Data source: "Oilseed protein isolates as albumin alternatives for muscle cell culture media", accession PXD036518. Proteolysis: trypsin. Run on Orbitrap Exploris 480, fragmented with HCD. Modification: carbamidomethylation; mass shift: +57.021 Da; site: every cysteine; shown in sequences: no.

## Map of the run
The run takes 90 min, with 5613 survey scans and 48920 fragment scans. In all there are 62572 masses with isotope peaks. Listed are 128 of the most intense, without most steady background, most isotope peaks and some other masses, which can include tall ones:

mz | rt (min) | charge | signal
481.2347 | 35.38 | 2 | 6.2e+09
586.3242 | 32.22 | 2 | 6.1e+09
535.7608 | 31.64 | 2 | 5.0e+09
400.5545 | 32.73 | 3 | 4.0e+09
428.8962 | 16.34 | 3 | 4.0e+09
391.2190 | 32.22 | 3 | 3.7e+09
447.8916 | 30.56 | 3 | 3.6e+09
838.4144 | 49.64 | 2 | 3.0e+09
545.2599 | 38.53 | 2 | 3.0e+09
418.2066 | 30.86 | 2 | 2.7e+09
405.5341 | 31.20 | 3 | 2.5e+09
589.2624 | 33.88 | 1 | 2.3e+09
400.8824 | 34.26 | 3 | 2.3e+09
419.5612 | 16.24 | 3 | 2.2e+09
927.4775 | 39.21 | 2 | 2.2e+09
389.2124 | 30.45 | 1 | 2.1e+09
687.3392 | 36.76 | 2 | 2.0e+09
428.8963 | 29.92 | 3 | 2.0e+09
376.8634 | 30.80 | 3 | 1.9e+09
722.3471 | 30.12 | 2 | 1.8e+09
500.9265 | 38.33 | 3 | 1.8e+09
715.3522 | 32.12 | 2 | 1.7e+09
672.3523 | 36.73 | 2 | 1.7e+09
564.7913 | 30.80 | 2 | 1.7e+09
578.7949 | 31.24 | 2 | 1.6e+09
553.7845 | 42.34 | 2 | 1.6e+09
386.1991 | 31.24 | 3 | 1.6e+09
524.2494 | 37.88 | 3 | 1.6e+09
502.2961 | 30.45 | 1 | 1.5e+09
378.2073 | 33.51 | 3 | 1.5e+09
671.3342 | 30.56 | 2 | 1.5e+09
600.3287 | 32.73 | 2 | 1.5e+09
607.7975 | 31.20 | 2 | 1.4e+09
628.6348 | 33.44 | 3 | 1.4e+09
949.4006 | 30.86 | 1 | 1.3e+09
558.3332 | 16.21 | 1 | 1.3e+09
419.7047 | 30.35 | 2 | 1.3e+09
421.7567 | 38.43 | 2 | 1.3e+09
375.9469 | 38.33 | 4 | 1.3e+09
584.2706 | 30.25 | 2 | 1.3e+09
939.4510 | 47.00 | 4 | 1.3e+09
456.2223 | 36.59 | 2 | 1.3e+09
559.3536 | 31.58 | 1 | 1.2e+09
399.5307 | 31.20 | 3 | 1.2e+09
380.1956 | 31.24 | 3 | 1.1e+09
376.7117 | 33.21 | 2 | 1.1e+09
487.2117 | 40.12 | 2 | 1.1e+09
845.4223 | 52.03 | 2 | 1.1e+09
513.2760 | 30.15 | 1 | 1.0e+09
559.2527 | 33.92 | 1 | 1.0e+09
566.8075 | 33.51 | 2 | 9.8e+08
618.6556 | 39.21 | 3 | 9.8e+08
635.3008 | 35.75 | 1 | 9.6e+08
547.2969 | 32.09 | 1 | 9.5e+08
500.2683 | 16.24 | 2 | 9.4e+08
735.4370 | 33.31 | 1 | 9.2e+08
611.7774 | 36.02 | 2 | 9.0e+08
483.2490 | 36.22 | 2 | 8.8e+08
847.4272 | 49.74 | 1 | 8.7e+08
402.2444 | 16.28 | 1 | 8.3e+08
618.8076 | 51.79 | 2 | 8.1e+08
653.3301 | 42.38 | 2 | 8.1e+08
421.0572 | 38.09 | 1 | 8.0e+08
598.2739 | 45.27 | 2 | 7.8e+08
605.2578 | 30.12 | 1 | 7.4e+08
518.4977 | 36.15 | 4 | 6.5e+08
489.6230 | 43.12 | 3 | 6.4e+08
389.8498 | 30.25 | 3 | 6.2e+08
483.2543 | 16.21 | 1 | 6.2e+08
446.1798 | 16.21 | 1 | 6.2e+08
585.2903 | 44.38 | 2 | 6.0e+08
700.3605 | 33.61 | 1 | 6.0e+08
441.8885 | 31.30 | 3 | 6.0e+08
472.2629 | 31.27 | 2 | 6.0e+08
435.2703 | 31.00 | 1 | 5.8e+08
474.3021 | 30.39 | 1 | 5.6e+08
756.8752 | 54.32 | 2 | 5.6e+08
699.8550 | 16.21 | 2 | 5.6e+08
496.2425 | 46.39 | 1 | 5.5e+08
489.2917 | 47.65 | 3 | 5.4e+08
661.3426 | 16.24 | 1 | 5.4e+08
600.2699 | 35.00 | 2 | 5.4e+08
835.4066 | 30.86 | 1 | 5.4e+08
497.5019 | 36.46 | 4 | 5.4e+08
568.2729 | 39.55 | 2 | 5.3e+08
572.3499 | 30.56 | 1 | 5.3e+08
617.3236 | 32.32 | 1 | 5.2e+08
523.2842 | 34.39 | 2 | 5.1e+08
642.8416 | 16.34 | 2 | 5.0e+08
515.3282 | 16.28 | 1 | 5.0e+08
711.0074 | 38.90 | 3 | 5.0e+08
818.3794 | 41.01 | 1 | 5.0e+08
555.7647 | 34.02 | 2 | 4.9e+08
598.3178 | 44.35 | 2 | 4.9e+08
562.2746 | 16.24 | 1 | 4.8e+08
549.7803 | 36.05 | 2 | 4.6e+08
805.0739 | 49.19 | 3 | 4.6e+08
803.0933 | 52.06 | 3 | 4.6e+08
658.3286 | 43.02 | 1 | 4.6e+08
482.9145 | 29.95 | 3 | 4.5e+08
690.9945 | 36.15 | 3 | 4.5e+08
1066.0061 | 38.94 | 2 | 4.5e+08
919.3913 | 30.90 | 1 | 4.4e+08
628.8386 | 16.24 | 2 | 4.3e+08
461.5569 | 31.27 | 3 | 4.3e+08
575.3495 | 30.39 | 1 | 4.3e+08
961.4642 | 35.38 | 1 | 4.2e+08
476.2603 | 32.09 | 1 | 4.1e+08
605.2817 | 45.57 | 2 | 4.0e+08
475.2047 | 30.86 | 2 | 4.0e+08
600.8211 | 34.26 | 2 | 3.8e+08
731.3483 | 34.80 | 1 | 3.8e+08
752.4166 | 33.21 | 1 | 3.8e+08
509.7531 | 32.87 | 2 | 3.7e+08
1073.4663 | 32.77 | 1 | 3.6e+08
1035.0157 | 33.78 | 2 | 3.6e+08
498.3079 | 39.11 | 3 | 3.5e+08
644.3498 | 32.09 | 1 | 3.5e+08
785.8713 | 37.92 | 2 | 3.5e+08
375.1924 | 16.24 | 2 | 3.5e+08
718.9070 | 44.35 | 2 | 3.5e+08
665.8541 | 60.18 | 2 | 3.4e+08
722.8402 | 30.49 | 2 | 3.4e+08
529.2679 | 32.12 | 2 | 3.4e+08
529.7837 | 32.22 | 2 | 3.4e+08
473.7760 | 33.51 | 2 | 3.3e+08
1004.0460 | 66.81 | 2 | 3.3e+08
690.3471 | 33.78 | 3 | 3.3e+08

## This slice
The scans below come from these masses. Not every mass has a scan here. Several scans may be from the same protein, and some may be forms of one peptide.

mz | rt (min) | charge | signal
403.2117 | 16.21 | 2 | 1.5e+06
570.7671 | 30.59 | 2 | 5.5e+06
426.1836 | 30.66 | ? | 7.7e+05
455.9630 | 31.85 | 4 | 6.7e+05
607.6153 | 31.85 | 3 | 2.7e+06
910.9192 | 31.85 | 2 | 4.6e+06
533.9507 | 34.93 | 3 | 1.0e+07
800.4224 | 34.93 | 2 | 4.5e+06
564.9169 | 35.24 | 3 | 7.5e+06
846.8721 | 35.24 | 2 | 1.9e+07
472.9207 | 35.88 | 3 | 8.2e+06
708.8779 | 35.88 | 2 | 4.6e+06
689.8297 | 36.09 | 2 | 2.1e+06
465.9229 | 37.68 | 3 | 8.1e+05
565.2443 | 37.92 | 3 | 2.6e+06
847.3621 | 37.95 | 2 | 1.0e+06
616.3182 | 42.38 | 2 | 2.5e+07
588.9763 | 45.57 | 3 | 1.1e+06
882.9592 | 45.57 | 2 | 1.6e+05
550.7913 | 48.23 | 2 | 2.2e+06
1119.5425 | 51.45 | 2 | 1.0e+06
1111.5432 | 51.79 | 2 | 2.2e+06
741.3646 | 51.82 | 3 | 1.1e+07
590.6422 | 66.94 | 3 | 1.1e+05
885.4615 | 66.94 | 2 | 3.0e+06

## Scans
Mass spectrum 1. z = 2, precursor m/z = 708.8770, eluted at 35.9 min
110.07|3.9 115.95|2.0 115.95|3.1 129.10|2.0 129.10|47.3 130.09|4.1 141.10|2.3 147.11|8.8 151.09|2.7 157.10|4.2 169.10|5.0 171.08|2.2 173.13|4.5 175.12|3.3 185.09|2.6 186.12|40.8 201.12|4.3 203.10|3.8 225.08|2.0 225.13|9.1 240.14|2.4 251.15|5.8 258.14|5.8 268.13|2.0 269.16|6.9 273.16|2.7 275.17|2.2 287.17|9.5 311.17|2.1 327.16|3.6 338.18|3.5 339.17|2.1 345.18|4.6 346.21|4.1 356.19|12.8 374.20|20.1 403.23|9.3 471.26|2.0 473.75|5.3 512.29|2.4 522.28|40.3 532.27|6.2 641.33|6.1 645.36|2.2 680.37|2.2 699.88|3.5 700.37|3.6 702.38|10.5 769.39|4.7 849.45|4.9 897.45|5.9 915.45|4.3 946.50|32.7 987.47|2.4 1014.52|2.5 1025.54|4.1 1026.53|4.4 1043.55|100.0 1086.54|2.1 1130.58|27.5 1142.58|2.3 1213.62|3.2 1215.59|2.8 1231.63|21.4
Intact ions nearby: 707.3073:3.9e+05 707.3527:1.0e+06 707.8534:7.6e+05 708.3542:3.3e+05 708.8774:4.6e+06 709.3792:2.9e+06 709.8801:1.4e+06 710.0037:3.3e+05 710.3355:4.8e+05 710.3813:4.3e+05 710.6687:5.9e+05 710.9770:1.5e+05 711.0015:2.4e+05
Candidate peptides:
- GKTSPPFGLEGAQK | 99%
Source protein: Jacalin-type lectin domain-containing protein (HID58_002894, A0ABQ8ENJ6)
Peak annotations: y_10 (1043.55), y_1-H2O (129.10), b_2 (186.12), y_10²⁺ (522.28), y_9 (946.50), y_11 (1130.58), y_12 (1231.63), b_4 (374.20), b_4-H2O (356.19), y_7 (702.38), b_3 (287.17), y_4 (403.23), y_1 (147.11), b_3-H2O (269.16), y_5 (532.27), PPFGLE internal (641.33), y_2-NH3 (258.14), y_9²⁺ (473.75), b_2-NH3 (169.10), y_8 (849.45), y_10-NH3 (1026.53), SP-CO internal (157.10), y_1-NH3 (130.09), y_10-H2O (1025.54), y_3 (346.21), y_12-H2O (1213.62), SP internal (185.09), b_10 (1014.52), PPFGL internal (512.29), b_12 (1142.58), y_6 (645.36), y_2 (275.17), y_13²⁺ (680.37), b_5 (471.26)

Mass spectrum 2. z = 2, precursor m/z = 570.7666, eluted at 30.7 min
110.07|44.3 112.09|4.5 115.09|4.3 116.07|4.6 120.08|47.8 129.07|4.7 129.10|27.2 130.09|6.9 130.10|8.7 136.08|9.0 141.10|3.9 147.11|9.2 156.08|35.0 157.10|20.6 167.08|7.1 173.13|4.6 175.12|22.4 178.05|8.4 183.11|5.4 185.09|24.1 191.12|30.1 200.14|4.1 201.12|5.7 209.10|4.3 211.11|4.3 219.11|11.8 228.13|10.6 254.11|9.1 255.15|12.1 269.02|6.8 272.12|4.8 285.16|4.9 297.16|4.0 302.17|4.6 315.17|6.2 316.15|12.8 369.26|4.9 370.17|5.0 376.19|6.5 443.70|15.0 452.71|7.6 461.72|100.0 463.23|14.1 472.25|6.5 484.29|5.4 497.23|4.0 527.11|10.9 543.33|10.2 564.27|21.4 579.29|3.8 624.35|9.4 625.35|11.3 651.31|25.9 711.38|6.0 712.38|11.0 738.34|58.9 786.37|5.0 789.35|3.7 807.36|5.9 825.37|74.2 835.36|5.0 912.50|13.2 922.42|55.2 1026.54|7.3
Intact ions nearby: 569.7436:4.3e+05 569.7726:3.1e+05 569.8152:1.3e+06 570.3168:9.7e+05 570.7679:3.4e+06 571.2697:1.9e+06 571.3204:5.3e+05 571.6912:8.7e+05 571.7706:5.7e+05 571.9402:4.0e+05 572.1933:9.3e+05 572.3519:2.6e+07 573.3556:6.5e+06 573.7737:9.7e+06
Candidate peptides:
- FAPSSSTSSGGR | 99%
Source protein: Jacalin-type lectin domain-containing protein (HID58_002894, A0ABQ8ENJ6)
Peak annotations: y_10²⁺ (461.72), y_9 (825.37), y_8 (738.34), y_10 (922.42), imm F (120.08), a_2 (191.12), y_7 (651.31), PS internal (185.09), y_1 (175.12), y_6 (564.27), PS-CO internal (157.10), y_5 (463.23), b_2 (219.11), PSS-H2O internal (254.11), y_10-H2O²⁺ (452.71), PS-H2O internal (167.08), y_4 (376.19), y_9-H2O (807.36), PSS internal (272.12), imm R-NH3 (112.09), y_11²⁺ (497.23)

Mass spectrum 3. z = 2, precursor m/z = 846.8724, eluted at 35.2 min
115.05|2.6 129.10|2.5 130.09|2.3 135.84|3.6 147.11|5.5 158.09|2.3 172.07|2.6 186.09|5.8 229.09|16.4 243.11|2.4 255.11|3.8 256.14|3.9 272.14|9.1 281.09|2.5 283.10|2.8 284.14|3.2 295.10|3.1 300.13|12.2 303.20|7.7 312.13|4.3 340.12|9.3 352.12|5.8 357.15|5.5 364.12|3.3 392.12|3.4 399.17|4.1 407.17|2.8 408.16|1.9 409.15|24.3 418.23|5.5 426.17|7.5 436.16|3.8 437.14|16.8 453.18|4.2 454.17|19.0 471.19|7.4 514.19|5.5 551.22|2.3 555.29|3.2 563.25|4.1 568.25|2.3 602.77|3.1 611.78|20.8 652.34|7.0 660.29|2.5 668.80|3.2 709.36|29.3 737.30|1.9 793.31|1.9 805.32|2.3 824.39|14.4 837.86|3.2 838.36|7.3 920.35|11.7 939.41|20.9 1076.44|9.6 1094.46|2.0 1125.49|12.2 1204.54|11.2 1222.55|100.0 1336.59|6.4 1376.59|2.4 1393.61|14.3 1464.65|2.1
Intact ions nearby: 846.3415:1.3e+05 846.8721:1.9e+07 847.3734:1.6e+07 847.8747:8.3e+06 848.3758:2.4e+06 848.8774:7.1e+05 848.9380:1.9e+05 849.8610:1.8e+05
Candidate peptides:
- GGNAGNPWDDGPHDGVK | 99%
Source protein: Jacalin-type lectin domain-containing protein (HID58_002894, A0ABQ8ENJ6)
Peak annotations: y_11 (1222.55), y_7 (709.36), y_9 (939.41), y_11²⁺ (611.78), b_6-NH3 (454.17), b_3 (229.09), y_8 (824.39), y_13 (1393.61), b_4 (300.13), y_10 (1125.49), y_11-H2O (1204.54), b_5-NH3 (340.12), a_4 (272.14), y_3 (303.20), b_6 (471.19), p-NH3²⁺ (838.36), y_6 (652.34), y_12 (1336.59), NA internal (186.09), y_4 (418.23), b_5 (357.15), PWDD internal (514.19), y_1 (147.11), b_6-H2O (453.18), y_10²⁺ (563.25), PWD internal (399.17), PW-CO internal (256.14), PW internal (284.14), y_5 (555.29), y_12²⁺ (668.80), p-H2O²⁺ (837.86), y_11-H2O²⁺ (602.77), b_4-NH3 (283.10), DGPH internal (407.17), GN internal (172.07), b_2 (115.05), y_1-H2O (129.10), y_12-NH3²⁺ (660.29), y_13-NH3 (1376.59), GNA internal (243.11), NA-CO internal (158.09), y_1-NH3 (130.09), b_7-NH3 (551.22), b_7 (568.25), y_14 (1464.65), b_8-NH3 (737.30)

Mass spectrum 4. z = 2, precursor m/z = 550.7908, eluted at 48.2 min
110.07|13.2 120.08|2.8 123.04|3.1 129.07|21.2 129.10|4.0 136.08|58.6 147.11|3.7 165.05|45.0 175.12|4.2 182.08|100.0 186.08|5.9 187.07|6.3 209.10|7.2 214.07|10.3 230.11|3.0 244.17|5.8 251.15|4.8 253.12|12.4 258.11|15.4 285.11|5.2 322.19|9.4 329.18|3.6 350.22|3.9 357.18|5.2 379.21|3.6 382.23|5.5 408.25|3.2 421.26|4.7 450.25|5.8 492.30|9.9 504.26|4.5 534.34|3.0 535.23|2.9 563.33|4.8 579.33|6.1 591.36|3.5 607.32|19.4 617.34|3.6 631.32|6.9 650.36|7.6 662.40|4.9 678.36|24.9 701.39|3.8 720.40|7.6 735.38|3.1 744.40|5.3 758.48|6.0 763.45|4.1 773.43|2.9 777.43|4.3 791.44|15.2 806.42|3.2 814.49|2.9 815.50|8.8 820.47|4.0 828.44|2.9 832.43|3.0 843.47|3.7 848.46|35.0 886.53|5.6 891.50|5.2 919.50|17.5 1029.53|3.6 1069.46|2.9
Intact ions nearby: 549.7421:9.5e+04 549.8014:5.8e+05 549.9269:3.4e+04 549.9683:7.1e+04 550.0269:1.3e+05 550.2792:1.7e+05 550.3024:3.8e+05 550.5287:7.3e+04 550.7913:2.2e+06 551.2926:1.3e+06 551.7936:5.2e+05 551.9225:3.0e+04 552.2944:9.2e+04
Candidate peptides:
- AGEVLHALGAY | 99%
Source protein: Jacalin-type lectin domain-containing protein (HID58_002894, A0ABQ8ENJ6)
Peak annotations: y_1 (182.08), imm Y (136.08), b_9 (848.46), b_7 (678.36), b_2 (129.07), b_6 (607.32), b_10 (919.50), b_3 (258.11), b_8 (791.44), imm H (110.07), y_2 (253.12), LHA internal (322.19), a_7 (650.36), HA internal (209.10), y_6 (631.32), GE internal (187.07), a_6 (579.33), y_7 (744.40), b_4 (357.18), a_10 (891.50), LH internal (251.15), VLHA internal (421.26), a_8 (763.45), a_9 (820.47), VLH internal (350.22), y_8 (843.47), a_4 (329.18), y_10 (1029.53), HALG internal (379.21), a_3 (230.11), b_8-H2O (773.43)

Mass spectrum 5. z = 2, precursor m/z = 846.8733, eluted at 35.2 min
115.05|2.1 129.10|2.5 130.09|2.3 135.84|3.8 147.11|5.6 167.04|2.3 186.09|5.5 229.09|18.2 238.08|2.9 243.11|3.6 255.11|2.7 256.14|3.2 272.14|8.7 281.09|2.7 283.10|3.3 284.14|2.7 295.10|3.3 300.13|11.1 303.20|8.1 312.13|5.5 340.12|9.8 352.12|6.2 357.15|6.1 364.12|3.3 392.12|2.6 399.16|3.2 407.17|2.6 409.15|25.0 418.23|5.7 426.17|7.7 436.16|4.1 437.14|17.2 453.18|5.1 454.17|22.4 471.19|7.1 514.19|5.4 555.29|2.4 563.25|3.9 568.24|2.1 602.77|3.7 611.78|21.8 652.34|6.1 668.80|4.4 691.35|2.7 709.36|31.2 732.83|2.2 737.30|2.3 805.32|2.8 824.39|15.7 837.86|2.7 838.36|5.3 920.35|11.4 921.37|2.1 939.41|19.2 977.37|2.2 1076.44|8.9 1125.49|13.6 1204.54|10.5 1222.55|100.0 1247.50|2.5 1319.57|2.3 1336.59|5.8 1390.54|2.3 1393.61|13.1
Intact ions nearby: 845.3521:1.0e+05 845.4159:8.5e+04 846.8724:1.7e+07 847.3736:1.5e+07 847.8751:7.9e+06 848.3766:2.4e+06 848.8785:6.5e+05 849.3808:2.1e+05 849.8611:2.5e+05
Same precursor as scan 3 and at about the same time. Recurring here: that scan's y_9, y_10, y_10²⁺, y_11, y_11²⁺, y_12, y_12²⁺ and y_13.
Candidate peptides:
- GGNAGNPWDDGPHDGVK | 99%
Source protein: Jacalin-type lectin domain-containing protein (HID58_002894, A0ABQ8ENJ6)
Peak annotations: y_11 (1222.55), y_7 (709.36), b_6-NH3 (454.17), y_11²⁺ (611.78), y_9 (939.41), b_3 (229.09), y_8 (824.39), y_10 (1125.49), y_13 (1393.61), b_4 (300.13), y_11-H2O (1204.54), b_5-NH3 (340.12), a_4 (272.14), y_3 (303.20), b_6 (471.19), y_6 (652.34), b_5 (357.15), y_12 (1336.59), y_4 (418.23), y_1 (147.11), NA internal (186.09), PWDD internal (514.19), p-NH3²⁺ (838.36), b_6-H2O (453.18), y_12²⁺ (668.80), y_10²⁺ (563.25), y_11-H2O²⁺ (602.77), GNA internal (243.11), b_4-NH3 (283.10), PWD internal (399.16), PW-CO internal (256.14), PW internal (284.14), y_7-H2O (691.35), p-H2O²⁺ (837.86), DGPH internal (407.17), y_1-H2O (129.10), y_5 (555.29), b_14 (1390.54), y_1-NH3 (130.09), y_12-NH3 (1319.57), b_8-NH3 (737.30), y_14²⁺ (732.83), b_2 (115.05), b_7 (568.24)

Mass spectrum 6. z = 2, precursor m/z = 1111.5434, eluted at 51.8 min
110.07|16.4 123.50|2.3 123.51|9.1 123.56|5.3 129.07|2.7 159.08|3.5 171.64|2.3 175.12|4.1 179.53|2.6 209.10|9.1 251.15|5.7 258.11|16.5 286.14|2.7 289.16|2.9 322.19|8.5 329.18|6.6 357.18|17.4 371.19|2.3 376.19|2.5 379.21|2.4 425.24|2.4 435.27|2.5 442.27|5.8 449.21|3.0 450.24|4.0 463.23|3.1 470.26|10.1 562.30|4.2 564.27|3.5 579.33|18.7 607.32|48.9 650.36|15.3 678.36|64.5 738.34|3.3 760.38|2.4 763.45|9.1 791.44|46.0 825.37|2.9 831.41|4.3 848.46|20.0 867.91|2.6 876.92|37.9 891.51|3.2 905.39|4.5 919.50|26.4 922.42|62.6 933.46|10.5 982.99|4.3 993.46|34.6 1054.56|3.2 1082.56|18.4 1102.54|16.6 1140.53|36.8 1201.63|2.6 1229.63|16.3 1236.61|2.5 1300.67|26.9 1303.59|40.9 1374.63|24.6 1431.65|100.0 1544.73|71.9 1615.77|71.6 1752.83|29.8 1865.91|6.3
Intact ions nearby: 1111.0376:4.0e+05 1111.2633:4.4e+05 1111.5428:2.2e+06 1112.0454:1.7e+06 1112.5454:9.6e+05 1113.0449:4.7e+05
Compared with scan 2, the neutral mass is about 1081.55 Da heavier. The peaks in common include that scan's y_1, y_4, y_5, y_6, y_8, y_9 and y_10. Moved by the same mass: scan 2's b_2 to 1300.67 (b_13 here).
Candidate peptides:
- AGEVLHALGAYFAPSSSTSSGGR | 99%
Source protein: Jacalin-type lectin domain-containing protein (HID58_002894, A0ABQ8ENJ6)
Peak annotations: y_15 (1431.65), y_16 (1544.73), y_17 (1615.77), b_7 (678.36), y_10 (922.42), b_6 (607.32), b_8 (791.44), y_13 (1303.59), y_18²⁺ (876.92), y_12 (1140.53), y_11 (993.46), y_18 (1752.83), b_13 (1300.67), b_10 (919.50), y_14 (1374.63), b_9 (848.46), a_6 (579.33), b_11 (1082.56), b_4 (357.18), p-H2O²⁺ (1102.54), b_3 (258.11), imm H (110.07), b_12 (1229.63), a_7 (650.36), y_19²⁺ (933.46), b_5 (470.26), HA internal (209.10), a_8 (763.45), LHA internal (322.19), a_4 (329.18), y_19 (1865.91), a_5 (442.27), LH internal (251.15), y_10-NH3 (905.39), y_20²⁺ (982.99), y_1 (175.12), y_6 (564.27), y_8 (738.34), a_11 (1054.56), a_10 (891.51), y_5 (463.23), y_9 (825.37), y_3 (289.16), b_2 (129.07), GEV internal (286.14), y_18-H2O²⁺ (867.91), a_12 (1201.63), y_4 (376.19), LHAL internal (435.27), HALG internal (379.21)

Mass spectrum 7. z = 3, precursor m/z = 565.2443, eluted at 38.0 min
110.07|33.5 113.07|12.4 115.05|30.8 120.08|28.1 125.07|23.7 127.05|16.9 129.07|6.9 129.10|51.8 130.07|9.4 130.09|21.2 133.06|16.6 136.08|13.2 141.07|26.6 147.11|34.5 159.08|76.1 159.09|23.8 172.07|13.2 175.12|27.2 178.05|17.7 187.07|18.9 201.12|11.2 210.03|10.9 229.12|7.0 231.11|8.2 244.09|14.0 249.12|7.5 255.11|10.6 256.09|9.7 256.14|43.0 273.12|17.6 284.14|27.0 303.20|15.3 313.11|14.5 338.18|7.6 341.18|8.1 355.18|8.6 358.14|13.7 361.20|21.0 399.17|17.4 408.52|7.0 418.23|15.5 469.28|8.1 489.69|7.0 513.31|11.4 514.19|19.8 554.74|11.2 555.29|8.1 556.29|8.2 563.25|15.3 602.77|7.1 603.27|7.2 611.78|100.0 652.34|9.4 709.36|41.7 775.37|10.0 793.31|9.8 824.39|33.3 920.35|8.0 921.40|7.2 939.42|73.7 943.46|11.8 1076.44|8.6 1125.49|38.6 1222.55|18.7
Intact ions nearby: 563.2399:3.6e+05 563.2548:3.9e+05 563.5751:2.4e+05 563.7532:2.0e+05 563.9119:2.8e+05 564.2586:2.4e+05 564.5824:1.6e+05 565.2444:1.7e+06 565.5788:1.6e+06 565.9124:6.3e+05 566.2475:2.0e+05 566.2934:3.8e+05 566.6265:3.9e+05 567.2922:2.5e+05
Relative to scan 5, this peptide measures about 0.98 Da heavier. Recurring here: scan 5's y_6, y_7, y_8, y_9, y_10, y_10²⁺, y_11 and y_11²⁺. Moved by the same mass: scan 5's b_5 to 358.14.
Candidate peptides:
- GGN(deam)AGNPWDDGPHDGVK | 85%
- GGNAGN(deam)PWDDGPHDGVK | 10%
Source protein: Jacalin-type lectin domain-containing protein (HID58_002894, A0ABQ8ENJ6)
Peak annotations (best match): y_11²⁺ (611.78), N(deam)A-CO internal (159.08), y_9 (939.42), y_1-H2O (129.10), PW-CO internal (256.14), y_7 (709.36), y_10 (1125.49), y_1 (147.11), imm H (110.07), y_8 (824.39), b_2 (115.05), PW internal (284.14), imm W (159.09), y_1-NH3 (130.09), PWDD internal (514.19), N(deam)A internal (187.07), y_11 (1222.55), PWD internal (399.17), y_4 (418.23), y_10²⁺ (563.25), y_3 (303.20), GN(deam)A internal (244.09), b_5 (358.14), GN internal (172.07), y_10-NH3²⁺ (554.74), y_6 (652.34), y_7²⁺ (355.18), y_5 (555.29), y_11-H2O²⁺ iso1 (603.27), y_9-H2O (921.40), y_11-H2O²⁺ (602.77), AG internal (129.07)

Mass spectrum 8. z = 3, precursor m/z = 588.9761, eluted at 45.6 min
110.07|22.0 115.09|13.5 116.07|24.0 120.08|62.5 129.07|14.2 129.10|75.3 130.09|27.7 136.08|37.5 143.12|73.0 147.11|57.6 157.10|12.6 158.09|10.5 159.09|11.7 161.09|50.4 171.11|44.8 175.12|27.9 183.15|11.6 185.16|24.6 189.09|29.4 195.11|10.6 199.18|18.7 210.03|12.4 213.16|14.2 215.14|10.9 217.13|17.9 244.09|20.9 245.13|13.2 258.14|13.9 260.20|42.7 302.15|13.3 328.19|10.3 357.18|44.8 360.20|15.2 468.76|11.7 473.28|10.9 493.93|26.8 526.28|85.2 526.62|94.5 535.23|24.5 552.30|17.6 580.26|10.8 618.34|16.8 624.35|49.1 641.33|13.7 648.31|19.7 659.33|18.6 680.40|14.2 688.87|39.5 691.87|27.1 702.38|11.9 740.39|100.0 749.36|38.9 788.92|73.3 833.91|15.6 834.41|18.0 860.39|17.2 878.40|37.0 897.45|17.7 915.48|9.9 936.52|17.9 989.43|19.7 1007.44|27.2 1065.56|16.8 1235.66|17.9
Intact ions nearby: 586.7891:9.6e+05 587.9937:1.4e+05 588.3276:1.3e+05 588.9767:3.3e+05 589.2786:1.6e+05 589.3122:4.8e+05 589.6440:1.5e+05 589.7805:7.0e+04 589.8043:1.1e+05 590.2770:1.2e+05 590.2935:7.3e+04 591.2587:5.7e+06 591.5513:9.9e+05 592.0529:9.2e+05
Candidate peptides:
- TSPPFGLEGAQKYELK | 99%
Source protein: Jacalin-type lectin domain-containing protein (HID58_002894, A0ABQ8ENJ6)
Peak annotations: y_13²⁺ (740.39), y_14³⁺ iso1 (526.62), y_14³⁺ (526.28), y_1-H2O (129.10), y_14²⁺ (788.92), imm F (120.08), y_1 (147.11), a_2 (161.09), GLEG internal (357.18), y_2 (260.20), imm Y (136.08), b_2 (189.09), y_1-NH3 (130.09), y_12²⁺ (691.87), y_13³⁺ (493.93), y_11 (1235.66), y_8 (936.52), y_4 (552.30), y_11²⁺ (618.34), y_9 (1065.56), y_5 (680.40), a_3 (258.14), PPFGLE internal (641.33), PFG internal (302.15), y_8²⁺ (468.76)

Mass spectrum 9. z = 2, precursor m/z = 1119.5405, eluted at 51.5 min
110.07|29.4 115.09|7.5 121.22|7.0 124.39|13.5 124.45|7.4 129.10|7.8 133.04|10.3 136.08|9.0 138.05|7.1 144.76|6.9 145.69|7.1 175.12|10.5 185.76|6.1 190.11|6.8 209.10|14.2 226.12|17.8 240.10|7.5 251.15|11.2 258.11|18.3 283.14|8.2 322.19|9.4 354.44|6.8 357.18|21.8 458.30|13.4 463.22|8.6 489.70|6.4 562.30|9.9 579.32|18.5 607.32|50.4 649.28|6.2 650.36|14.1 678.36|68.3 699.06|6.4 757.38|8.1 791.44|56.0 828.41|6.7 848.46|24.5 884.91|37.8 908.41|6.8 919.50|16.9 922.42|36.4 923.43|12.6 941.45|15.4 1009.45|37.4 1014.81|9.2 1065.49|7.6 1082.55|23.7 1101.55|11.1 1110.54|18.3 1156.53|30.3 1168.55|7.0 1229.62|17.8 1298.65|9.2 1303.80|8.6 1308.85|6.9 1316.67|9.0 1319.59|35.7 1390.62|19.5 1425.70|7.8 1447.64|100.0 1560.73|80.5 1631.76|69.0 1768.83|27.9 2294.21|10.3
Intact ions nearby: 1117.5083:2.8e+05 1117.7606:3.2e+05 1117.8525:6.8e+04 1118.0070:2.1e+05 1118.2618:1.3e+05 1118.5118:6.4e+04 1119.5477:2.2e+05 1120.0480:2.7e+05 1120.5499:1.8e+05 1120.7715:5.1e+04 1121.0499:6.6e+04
Candidate peptides: unknown

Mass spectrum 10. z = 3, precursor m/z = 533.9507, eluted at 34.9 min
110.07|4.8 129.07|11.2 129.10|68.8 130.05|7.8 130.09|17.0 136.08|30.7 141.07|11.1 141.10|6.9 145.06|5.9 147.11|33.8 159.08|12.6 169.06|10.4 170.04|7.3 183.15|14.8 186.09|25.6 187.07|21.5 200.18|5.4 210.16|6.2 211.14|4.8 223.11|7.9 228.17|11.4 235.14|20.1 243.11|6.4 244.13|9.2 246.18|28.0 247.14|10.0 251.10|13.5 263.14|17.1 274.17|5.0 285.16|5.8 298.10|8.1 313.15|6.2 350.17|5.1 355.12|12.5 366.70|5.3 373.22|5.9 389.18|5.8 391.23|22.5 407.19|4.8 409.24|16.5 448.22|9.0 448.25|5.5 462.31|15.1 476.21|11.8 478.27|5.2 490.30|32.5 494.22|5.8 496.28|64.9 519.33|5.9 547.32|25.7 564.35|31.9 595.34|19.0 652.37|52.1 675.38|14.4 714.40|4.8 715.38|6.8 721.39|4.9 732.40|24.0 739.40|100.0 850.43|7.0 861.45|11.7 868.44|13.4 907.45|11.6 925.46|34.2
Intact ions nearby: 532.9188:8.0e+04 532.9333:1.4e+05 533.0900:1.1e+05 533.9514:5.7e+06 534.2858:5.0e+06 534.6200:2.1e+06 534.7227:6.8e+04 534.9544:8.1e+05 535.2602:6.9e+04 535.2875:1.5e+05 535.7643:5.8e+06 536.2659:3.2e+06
Candidate peptides:
- KVYVGQGESGVSYVK | 99%
Source protein: Jacalin-type lectin domain-containing protein (HID58_002894, A0ABQ8ENJ6)
Peak annotations: y_7 (739.40), y_1-H2O (129.10), y_4 (496.28), y_6 (652.37), y_9 (925.46), y_1 (147.11), b_4 (490.30), imm Y (136.08), y_2 (246.18), b_5 (547.32), GQ internal (186.09), b_7 (732.40), b_3 (391.23), GE internal (187.07), VY-CO internal (235.14), y_5 (595.34), VY internal (263.14), y_1-NH3 (130.09), y_3 (409.24), a_4 (462.31), b_6 (675.38), SY internal (251.10), y_8 (868.44), GE-CO internal (159.08), b_8 (861.45), y_9-H2O (907.45), b_2 (228.17), GE-H2O internal (169.06), SGV internal (244.13), YVGQ internal (448.22), SY-CO internal (223.11), y_8-H2O (850.43), b_7-NH3 (715.38), GQG internal (243.11), b_2-H2O (210.16), SG internal (145.06), b_3-H2O (373.22), a_5 (519.33), VGQ internal (285.16), a_2 (200.18), b_7²⁺ (366.70), y_4-H2O (478.27), VSY internal (350.17), b_5²⁺ (274.17), y_7-H2O (721.39), b_7-H2O (714.40), b_2-NH3 (211.14), GVSY internal (407.19)

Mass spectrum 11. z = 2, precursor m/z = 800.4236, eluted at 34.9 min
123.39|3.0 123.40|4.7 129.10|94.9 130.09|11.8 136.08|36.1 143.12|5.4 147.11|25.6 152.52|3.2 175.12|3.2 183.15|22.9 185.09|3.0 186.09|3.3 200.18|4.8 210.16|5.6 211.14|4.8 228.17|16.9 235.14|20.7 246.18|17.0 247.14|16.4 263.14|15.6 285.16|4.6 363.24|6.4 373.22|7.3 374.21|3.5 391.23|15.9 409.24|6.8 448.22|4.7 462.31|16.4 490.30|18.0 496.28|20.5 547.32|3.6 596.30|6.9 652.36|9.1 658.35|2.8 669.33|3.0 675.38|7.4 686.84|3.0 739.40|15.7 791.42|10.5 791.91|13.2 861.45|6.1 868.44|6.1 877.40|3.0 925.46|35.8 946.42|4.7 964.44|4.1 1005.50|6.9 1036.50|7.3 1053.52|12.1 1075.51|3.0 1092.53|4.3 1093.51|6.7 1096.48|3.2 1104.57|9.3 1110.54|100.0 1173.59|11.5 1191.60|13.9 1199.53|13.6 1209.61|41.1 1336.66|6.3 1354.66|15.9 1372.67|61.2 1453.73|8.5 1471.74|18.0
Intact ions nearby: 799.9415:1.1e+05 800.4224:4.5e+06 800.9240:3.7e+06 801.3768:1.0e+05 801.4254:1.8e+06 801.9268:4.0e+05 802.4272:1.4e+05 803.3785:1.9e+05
The same neutral mass as scan 10, in a different charge state and at about the same time. Shared peaks include that scan's y_1, y_2, y_3, y_4, y_6, y_7, y_8 and y_9.
Candidate peptides:
- KVYVGQGESGVSYVK | 99%
Source protein: Jacalin-type lectin domain-containing protein (HID58_002894, A0ABQ8ENJ6)
Peak annotations: y_11 (1110.54), y_1-H2O (129.10), y_13 (1372.67), y_12 (1209.61), imm Y (136.08), y_9 (925.46), y_1 (147.11), VY-CO internal (235.14), y_4 (496.28), b_4 (490.30), y_14 (1471.74), y_2 (246.18), b_2 (228.17), a_4 (462.31), b_13 (1354.66), b_3 (391.23), y_7 (739.40), VY internal (263.14), b_12 (1191.60), p-NH3²⁺ (791.91), y_10 (1053.52), y_1-NH3 (130.09), b_12-H2O (1173.59), p-H2O²⁺ (791.42), b_11 (1104.57), y_6 (652.36), b_14 (1453.73), b_6 (675.38), y_10-NH3 (1036.50), b_3-H2O (373.22), b_10 (1005.50), b_12²⁺ (596.30), y_3 (409.24), y_11-NH3 (1093.51), a_3 (363.24), b_13-H2O (1336.66), y_8 (868.44), b_8 (861.45), b_2-H2O (210.16), a_2 (200.18), b_2-NH3 (211.14), YVGQ internal (448.22), VGQ internal (285.16), y_11-H2O (1092.53), b_5 (547.32), b_3-NH3 (374.21), GQ internal (186.09), b_13-NH3²⁺ (669.33), y_13²⁺ (686.84), b_6-NH3 (658.35)

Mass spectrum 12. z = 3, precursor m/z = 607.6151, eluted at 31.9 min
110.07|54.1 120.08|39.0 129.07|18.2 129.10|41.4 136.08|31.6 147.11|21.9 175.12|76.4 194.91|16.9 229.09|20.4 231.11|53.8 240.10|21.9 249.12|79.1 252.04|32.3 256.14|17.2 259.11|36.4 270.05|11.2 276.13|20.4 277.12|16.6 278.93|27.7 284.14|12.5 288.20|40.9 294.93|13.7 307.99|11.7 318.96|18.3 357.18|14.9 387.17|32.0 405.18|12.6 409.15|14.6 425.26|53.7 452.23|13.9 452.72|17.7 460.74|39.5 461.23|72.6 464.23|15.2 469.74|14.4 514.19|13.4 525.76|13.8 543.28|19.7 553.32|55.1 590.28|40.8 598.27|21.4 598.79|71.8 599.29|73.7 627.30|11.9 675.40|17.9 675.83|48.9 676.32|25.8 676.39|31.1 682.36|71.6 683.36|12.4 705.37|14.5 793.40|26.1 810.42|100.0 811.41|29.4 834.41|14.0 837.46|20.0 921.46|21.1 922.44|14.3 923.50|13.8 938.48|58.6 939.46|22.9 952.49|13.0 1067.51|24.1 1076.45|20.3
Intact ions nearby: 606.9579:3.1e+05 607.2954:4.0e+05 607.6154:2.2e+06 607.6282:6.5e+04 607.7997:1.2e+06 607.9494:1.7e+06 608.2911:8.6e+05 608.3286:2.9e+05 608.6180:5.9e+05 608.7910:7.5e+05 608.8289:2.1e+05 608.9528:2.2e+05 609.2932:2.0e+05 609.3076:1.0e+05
Compared with scan 5, the neutral mass is about 128.09 Da heavier. Shared peaks include scan 5's b_3 and y_1. Moved by the same mass, divided by the ion's charge: scan 5's y_7 to 837.46 (y_8 here), y_8 to 952.49 (y_9 here), y_9 to 1067.51 (y_10 here), y_10²⁺ to 627.30 (y_11²⁺ here), y_11²⁺ to 675.83 (y_12²⁺ here).
Candidate peptides:
- GGNAGNPWDDGPHDGVKK | 90%
Source protein: Jacalin-type lectin domain-containing protein (HID58_002894, A0ABQ8ENJ6)
Peak annotations: imm H (110.07), y_12²⁺ (675.83), y_1-H2O (129.10), y_10 (1067.51), y_1 (147.11), b_3 (229.09), y_8 (837.46), y_9 (952.49), y_11²⁺ (627.30)
Another precursor seems to contribute: EFQQEQHLR, 2+, precursor 607.80. Ions: y_1 (175.12), b_2 (277.12), y_2 (288.20), b_3 (405.18), y_3 (425.26), y_4 (553.32), y_5 (682.36), y_6 (810.42), y_7 (938.48)

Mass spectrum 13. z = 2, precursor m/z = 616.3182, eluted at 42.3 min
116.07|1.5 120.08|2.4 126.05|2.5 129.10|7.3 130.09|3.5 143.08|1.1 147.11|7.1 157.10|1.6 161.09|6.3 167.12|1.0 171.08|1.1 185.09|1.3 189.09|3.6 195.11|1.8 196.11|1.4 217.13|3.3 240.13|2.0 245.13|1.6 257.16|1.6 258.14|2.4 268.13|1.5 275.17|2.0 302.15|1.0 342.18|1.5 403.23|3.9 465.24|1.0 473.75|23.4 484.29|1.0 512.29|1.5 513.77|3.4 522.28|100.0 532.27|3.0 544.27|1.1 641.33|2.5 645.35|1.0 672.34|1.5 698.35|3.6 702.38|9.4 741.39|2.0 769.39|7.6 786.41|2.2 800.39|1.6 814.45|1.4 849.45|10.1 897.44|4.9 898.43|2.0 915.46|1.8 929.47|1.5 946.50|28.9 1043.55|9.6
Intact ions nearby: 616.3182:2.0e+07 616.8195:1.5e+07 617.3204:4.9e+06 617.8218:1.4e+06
Against scan 1, this peptide measures about 185.12 Da lighter. Recurring here: scan 1's y_5, y_6, y_7, y_8, y_9, y_9²⁺, y_10 and y_10²⁺. Moved by the same mass: scan 1's b_4 to 189.09 (b_2 here).
Candidate peptides:
- TSPPFGLEGAQK | 99%
Source protein: Jacalin-type lectin domain-containing protein (HID58_002894, A0ABQ8ENJ6)
Peak annotations: y_10²⁺ (522.28), y_9 (946.50), y_9²⁺ (473.75), y_8 (849.45), y_10 (1043.55), y_7 (702.38), y_1-H2O (129.10), y_1 (147.11), a_2 (161.09), y_4 (403.23), b_2 (189.09), y_1-NH3 (130.09), y_10-NH3²⁺ (513.77), PF-CO internal (217.13), y_5 (532.27), PPFGLE internal (641.33), a_3 (258.14), imm F (120.08), y_2 (275.17), PP internal (195.11), PF internal (245.13), y_2-H2O (257.16), SP-CO internal (157.10), b_3-H2O (268.13), PPFGL internal (512.29), PPF internal (342.18), y_9-NH3 (929.47), SP internal (185.09), b_2-H2O (171.08), PFGLE internal (544.27), PP-CO internal (167.12), y_9-NH3²⁺ (465.24), y_6 (645.35), PFG internal (302.15)

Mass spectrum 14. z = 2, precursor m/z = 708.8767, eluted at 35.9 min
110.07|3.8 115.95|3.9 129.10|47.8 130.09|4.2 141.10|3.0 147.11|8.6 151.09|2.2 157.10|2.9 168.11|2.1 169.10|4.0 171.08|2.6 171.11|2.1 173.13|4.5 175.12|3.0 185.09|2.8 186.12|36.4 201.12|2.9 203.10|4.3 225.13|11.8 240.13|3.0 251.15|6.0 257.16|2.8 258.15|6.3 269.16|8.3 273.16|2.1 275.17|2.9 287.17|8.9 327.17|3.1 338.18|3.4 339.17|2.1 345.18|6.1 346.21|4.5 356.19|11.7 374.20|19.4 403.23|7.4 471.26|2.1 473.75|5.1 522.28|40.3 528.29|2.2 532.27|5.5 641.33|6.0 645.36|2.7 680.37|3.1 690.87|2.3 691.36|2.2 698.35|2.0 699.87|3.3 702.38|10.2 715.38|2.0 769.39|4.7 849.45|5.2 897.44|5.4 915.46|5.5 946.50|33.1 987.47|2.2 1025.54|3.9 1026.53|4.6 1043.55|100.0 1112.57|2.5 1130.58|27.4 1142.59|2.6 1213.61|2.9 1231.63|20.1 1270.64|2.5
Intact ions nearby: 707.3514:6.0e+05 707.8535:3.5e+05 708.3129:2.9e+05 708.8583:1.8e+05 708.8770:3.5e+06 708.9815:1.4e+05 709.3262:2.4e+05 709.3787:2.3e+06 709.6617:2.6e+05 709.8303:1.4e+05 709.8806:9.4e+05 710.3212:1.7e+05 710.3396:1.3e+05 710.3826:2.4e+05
Same precursor as scan 1 and at about the same time. Recurring here: that scan's y_8, y_9, y_9²⁺, y_10, y_10²⁺, y_11, y_12 and y_13²⁺.
Candidate peptides:
- GKTSPPFGLEGAQK | 99%
Source protein: Jacalin-type lectin domain-containing protein (HID58_002894, A0ABQ8ENJ6)
Peak annotations: y_10 (1043.55), y_1-H2O (129.10), y_10²⁺ (522.28), b_2 (186.12), y_9 (946.50), y_11 (1130.58), y_12 (1231.63), b_4 (374.20), b_4-H2O (356.19), y_7 (702.38), b_3 (287.17), y_1 (147.11), b_3-H2O (269.16), y_4 (403.23), y_2-NH3 (258.15), PPFGLE internal (641.33), y_5 (532.27), y_8 (849.45), y_9²⁺ (473.75), y_10-NH3 (1026.53), y_3 (346.21), y_1-NH3 (130.09), b_2-NH3 (169.10), y_10-H2O (1025.54), p-H2O²⁺ (699.87), y_13²⁺ (680.37), y_2 (275.17), SP-CO internal (157.10), y_12-H2O (1213.61), SP internal (185.09), y_2-H2O (257.16), y_6 (645.36), b_12 (1142.59), y_11-H2O (1112.57), b_13 (1270.64), b_2-H2O (168.11), b_5 (471.26), GL internal (171.11), b_7-NH3 (698.35), b_7 (715.38)

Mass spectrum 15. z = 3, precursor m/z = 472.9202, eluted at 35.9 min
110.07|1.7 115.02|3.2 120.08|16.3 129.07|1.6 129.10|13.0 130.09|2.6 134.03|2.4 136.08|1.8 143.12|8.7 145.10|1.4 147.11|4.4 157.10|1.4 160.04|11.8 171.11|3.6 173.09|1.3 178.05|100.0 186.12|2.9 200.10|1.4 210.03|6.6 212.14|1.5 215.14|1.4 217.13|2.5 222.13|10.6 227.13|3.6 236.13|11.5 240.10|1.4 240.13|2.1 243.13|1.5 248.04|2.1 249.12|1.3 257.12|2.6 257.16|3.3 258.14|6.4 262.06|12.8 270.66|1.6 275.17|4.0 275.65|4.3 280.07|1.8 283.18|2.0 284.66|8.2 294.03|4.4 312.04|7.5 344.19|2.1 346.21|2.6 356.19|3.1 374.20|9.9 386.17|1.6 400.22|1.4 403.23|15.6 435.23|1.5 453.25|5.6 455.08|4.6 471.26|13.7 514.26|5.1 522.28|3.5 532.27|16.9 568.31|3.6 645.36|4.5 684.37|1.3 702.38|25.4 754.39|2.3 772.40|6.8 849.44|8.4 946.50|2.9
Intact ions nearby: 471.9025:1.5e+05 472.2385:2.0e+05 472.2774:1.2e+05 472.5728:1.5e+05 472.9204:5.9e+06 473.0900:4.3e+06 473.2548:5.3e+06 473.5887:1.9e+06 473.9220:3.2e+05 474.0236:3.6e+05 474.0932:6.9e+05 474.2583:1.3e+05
The same neutral mass as scan 14, at another charge and at about the same time. The peaks in common include scan 14's y_3, y_4, y_5, y_6, y_7, y_8, y_9 and y_10²⁺.
Candidate peptides:
- GKTSPPFGLEGAQK | 99%
Source protein: Jacalin-type lectin domain-containing protein (HID58_002894, A0ABQ8ENJ6)
Peak annotations: y_7 (702.38), y_5 (532.27), imm F (120.08), y_4 (403.23), b_5 (471.26), y_1-H2O (129.10), b_5²⁺ (236.13), b_4 (374.20), GL-CO internal (143.12), y_8 (849.44), b_6²⁺ (284.66), b_8 (772.40), y_2-NH3 (258.14), b_5-H2O (453.25), y_5-H2O (514.26), y_6 (645.36), y_1 (147.11), b_6-H2O²⁺ (275.65), y_2 (275.17), b_5-H2O²⁺ (227.13), GL internal (171.11), b_6 (568.31), y_10²⁺ (522.28), y_2-H2O (257.16), b_4-H2O (356.19), b_2 (186.12), y_9 (946.50), GAQ internal (257.12), y_3 (346.21), y_1-NH3 (130.09), b_8-H2O (754.39), GA internal (129.07), EGAQ internal (386.17), LE internal (243.13), AQ internal (200.10), LE-CO internal (215.14), y_7-H2O (684.37)

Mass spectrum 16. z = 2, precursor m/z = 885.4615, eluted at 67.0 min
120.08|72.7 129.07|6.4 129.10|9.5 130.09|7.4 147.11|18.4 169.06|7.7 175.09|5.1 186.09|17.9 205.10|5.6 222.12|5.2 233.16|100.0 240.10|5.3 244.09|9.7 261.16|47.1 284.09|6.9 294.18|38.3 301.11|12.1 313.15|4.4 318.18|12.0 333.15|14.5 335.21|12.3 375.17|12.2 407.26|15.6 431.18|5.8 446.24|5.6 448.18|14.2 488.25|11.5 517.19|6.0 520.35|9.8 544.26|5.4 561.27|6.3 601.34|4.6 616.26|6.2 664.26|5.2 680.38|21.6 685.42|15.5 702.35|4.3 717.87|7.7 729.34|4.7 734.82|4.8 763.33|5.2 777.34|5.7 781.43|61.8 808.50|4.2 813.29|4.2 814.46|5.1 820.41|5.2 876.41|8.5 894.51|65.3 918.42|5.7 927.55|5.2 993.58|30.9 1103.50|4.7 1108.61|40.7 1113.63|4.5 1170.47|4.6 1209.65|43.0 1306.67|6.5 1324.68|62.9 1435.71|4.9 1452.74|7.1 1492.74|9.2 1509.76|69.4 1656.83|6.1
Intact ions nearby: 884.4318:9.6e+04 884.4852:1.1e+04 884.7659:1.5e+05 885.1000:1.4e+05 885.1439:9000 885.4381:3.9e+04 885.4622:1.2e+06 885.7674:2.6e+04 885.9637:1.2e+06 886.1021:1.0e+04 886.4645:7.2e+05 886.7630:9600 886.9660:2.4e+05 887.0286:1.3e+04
Candidate peptides:
- IFGQDTDVITCLIFK | 99%
Source protein: Jacalin-type lectin domain-containing protein (HID58_002894, A0ABQ8ENJ6)
Peak annotations: a_2 (233.16), imm F (120.08), y_13 (1509.76), y_7 (894.51), y_11 (1324.68), y_6 (781.43), b_2 (261.16), y_10 (1209.65), y_9 (1108.61), y_2 (294.18), y_8 (993.58), y_5 (680.38), y_1 (147.11), GQ internal (186.09), y_3 (407.26), FGQ internal (333.15), FGQD internal (448.18), ITC internal (375.17), GQD internal (301.11), b_3 (318.18), ITCL internal (488.25), y_4 (520.35), QD internal (244.09), y_1-H2O (129.10), y_13-NH3 (1492.74), b_8 (876.41), y_12-H2O²⁺ (717.87), y_1-NH3 (130.09), y_12 (1452.74), y_11-H2O (1306.67), b_5 (561.27), y_14 (1656.83), b_7 (777.34), FG internal (205.10), b_4 (446.24), y_14-NH3²⁺ (820.41), y_12-NH3 (1435.71)

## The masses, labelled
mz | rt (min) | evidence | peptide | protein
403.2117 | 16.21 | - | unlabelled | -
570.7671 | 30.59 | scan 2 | FAPSSSTSSGGR | Jacalin-type lectin domain-containing protein (A0ABQ8ENJ6)
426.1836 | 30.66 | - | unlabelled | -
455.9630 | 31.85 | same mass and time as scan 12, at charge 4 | GGNAGNPWDDGPHDGVKK | Jacalin-type lectin domain-containing protein (A0ABQ8ENJ6)
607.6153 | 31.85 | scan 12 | GGNAGNPWDDGPHDGVKK | Jacalin-type lectin domain-containing protein (A0ABQ8ENJ6)
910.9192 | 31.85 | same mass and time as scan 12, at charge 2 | GGNAGNPWDDGPHDGVKK | Jacalin-type lectin domain-containing protein (A0ABQ8ENJ6)
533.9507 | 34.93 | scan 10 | KVYVGQGESGVSYVK | Jacalin-type lectin domain-containing protein (A0ABQ8ENJ6)
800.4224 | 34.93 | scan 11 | KVYVGQGESGVSYVK | Jacalin-type lectin domain-containing protein (A0ABQ8ENJ6)
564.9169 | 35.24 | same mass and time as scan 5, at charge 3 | GGNAGNPWDDGPHDGVK | Jacalin-type lectin domain-containing protein (A0ABQ8ENJ6)
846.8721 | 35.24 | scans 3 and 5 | GGNAGNPWDDGPHDGVK | Jacalin-type lectin domain-containing protein (A0ABQ8ENJ6)
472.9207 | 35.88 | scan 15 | GKTSPPFGLEGAQK | Jacalin-type lectin domain-containing protein (A0ABQ8ENJ6)
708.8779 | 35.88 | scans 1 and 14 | GKTSPPFGLEGAQK | Jacalin-type lectin domain-containing protein (A0ABQ8ENJ6)
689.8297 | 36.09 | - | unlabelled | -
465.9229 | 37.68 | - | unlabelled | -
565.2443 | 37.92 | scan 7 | GGN(deam)AGNPWDDGPHDGVK (site uncertain) | Jacalin-type lectin domain-containing protein (A0ABQ8ENJ6)
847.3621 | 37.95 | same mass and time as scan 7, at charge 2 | GGN(deam)AGNPWDDGPHDGVK (site uncertain) | Jacalin-type lectin domain-containing protein (A0ABQ8ENJ6)
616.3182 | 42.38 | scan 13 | TSPPFGLEGAQK | Jacalin-type lectin domain-containing protein (A0ABQ8ENJ6)
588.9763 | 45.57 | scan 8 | TSPPFGLEGAQKYELK | Jacalin-type lectin domain-containing protein (A0ABQ8ENJ6)
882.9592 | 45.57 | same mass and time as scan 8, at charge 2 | TSPPFGLEGAQKYELK | Jacalin-type lectin domain-containing protein (A0ABQ8ENJ6)
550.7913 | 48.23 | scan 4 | AGEVLHALGAY | Jacalin-type lectin domain-containing protein (A0ABQ8ENJ6)
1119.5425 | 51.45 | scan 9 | unlabelled | -
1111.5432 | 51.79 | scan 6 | AGEVLHALGAYFAPSSSTSSGGR | Jacalin-type lectin domain-containing protein (A0ABQ8ENJ6)
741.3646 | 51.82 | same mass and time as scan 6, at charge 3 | AGEVLHALGAYFAPSSSTSSGGR | Jacalin-type lectin domain-containing protein (A0ABQ8ENJ6)
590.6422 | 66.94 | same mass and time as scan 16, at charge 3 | IFGQDTDVITCLIFK | Jacalin-type lectin domain-containing protein (A0ABQ8ENJ6)
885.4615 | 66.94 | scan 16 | IFGQDTDVITCLIFK | Jacalin-type lectin domain-containing protein (A0ABQ8ENJ6)

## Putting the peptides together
- Scans 1, 2, 3, 4, 5, 6, 7, 8, 10, 11, 12, 13, 14, 15 and 16: 10 peptides of Jacalin-type lectin domain-containing protein (HID58_002894, A0ABQ8ENJ6). These scans cover residues 229-243, 247-264, 278-300 and 321-352 of its 460 residues.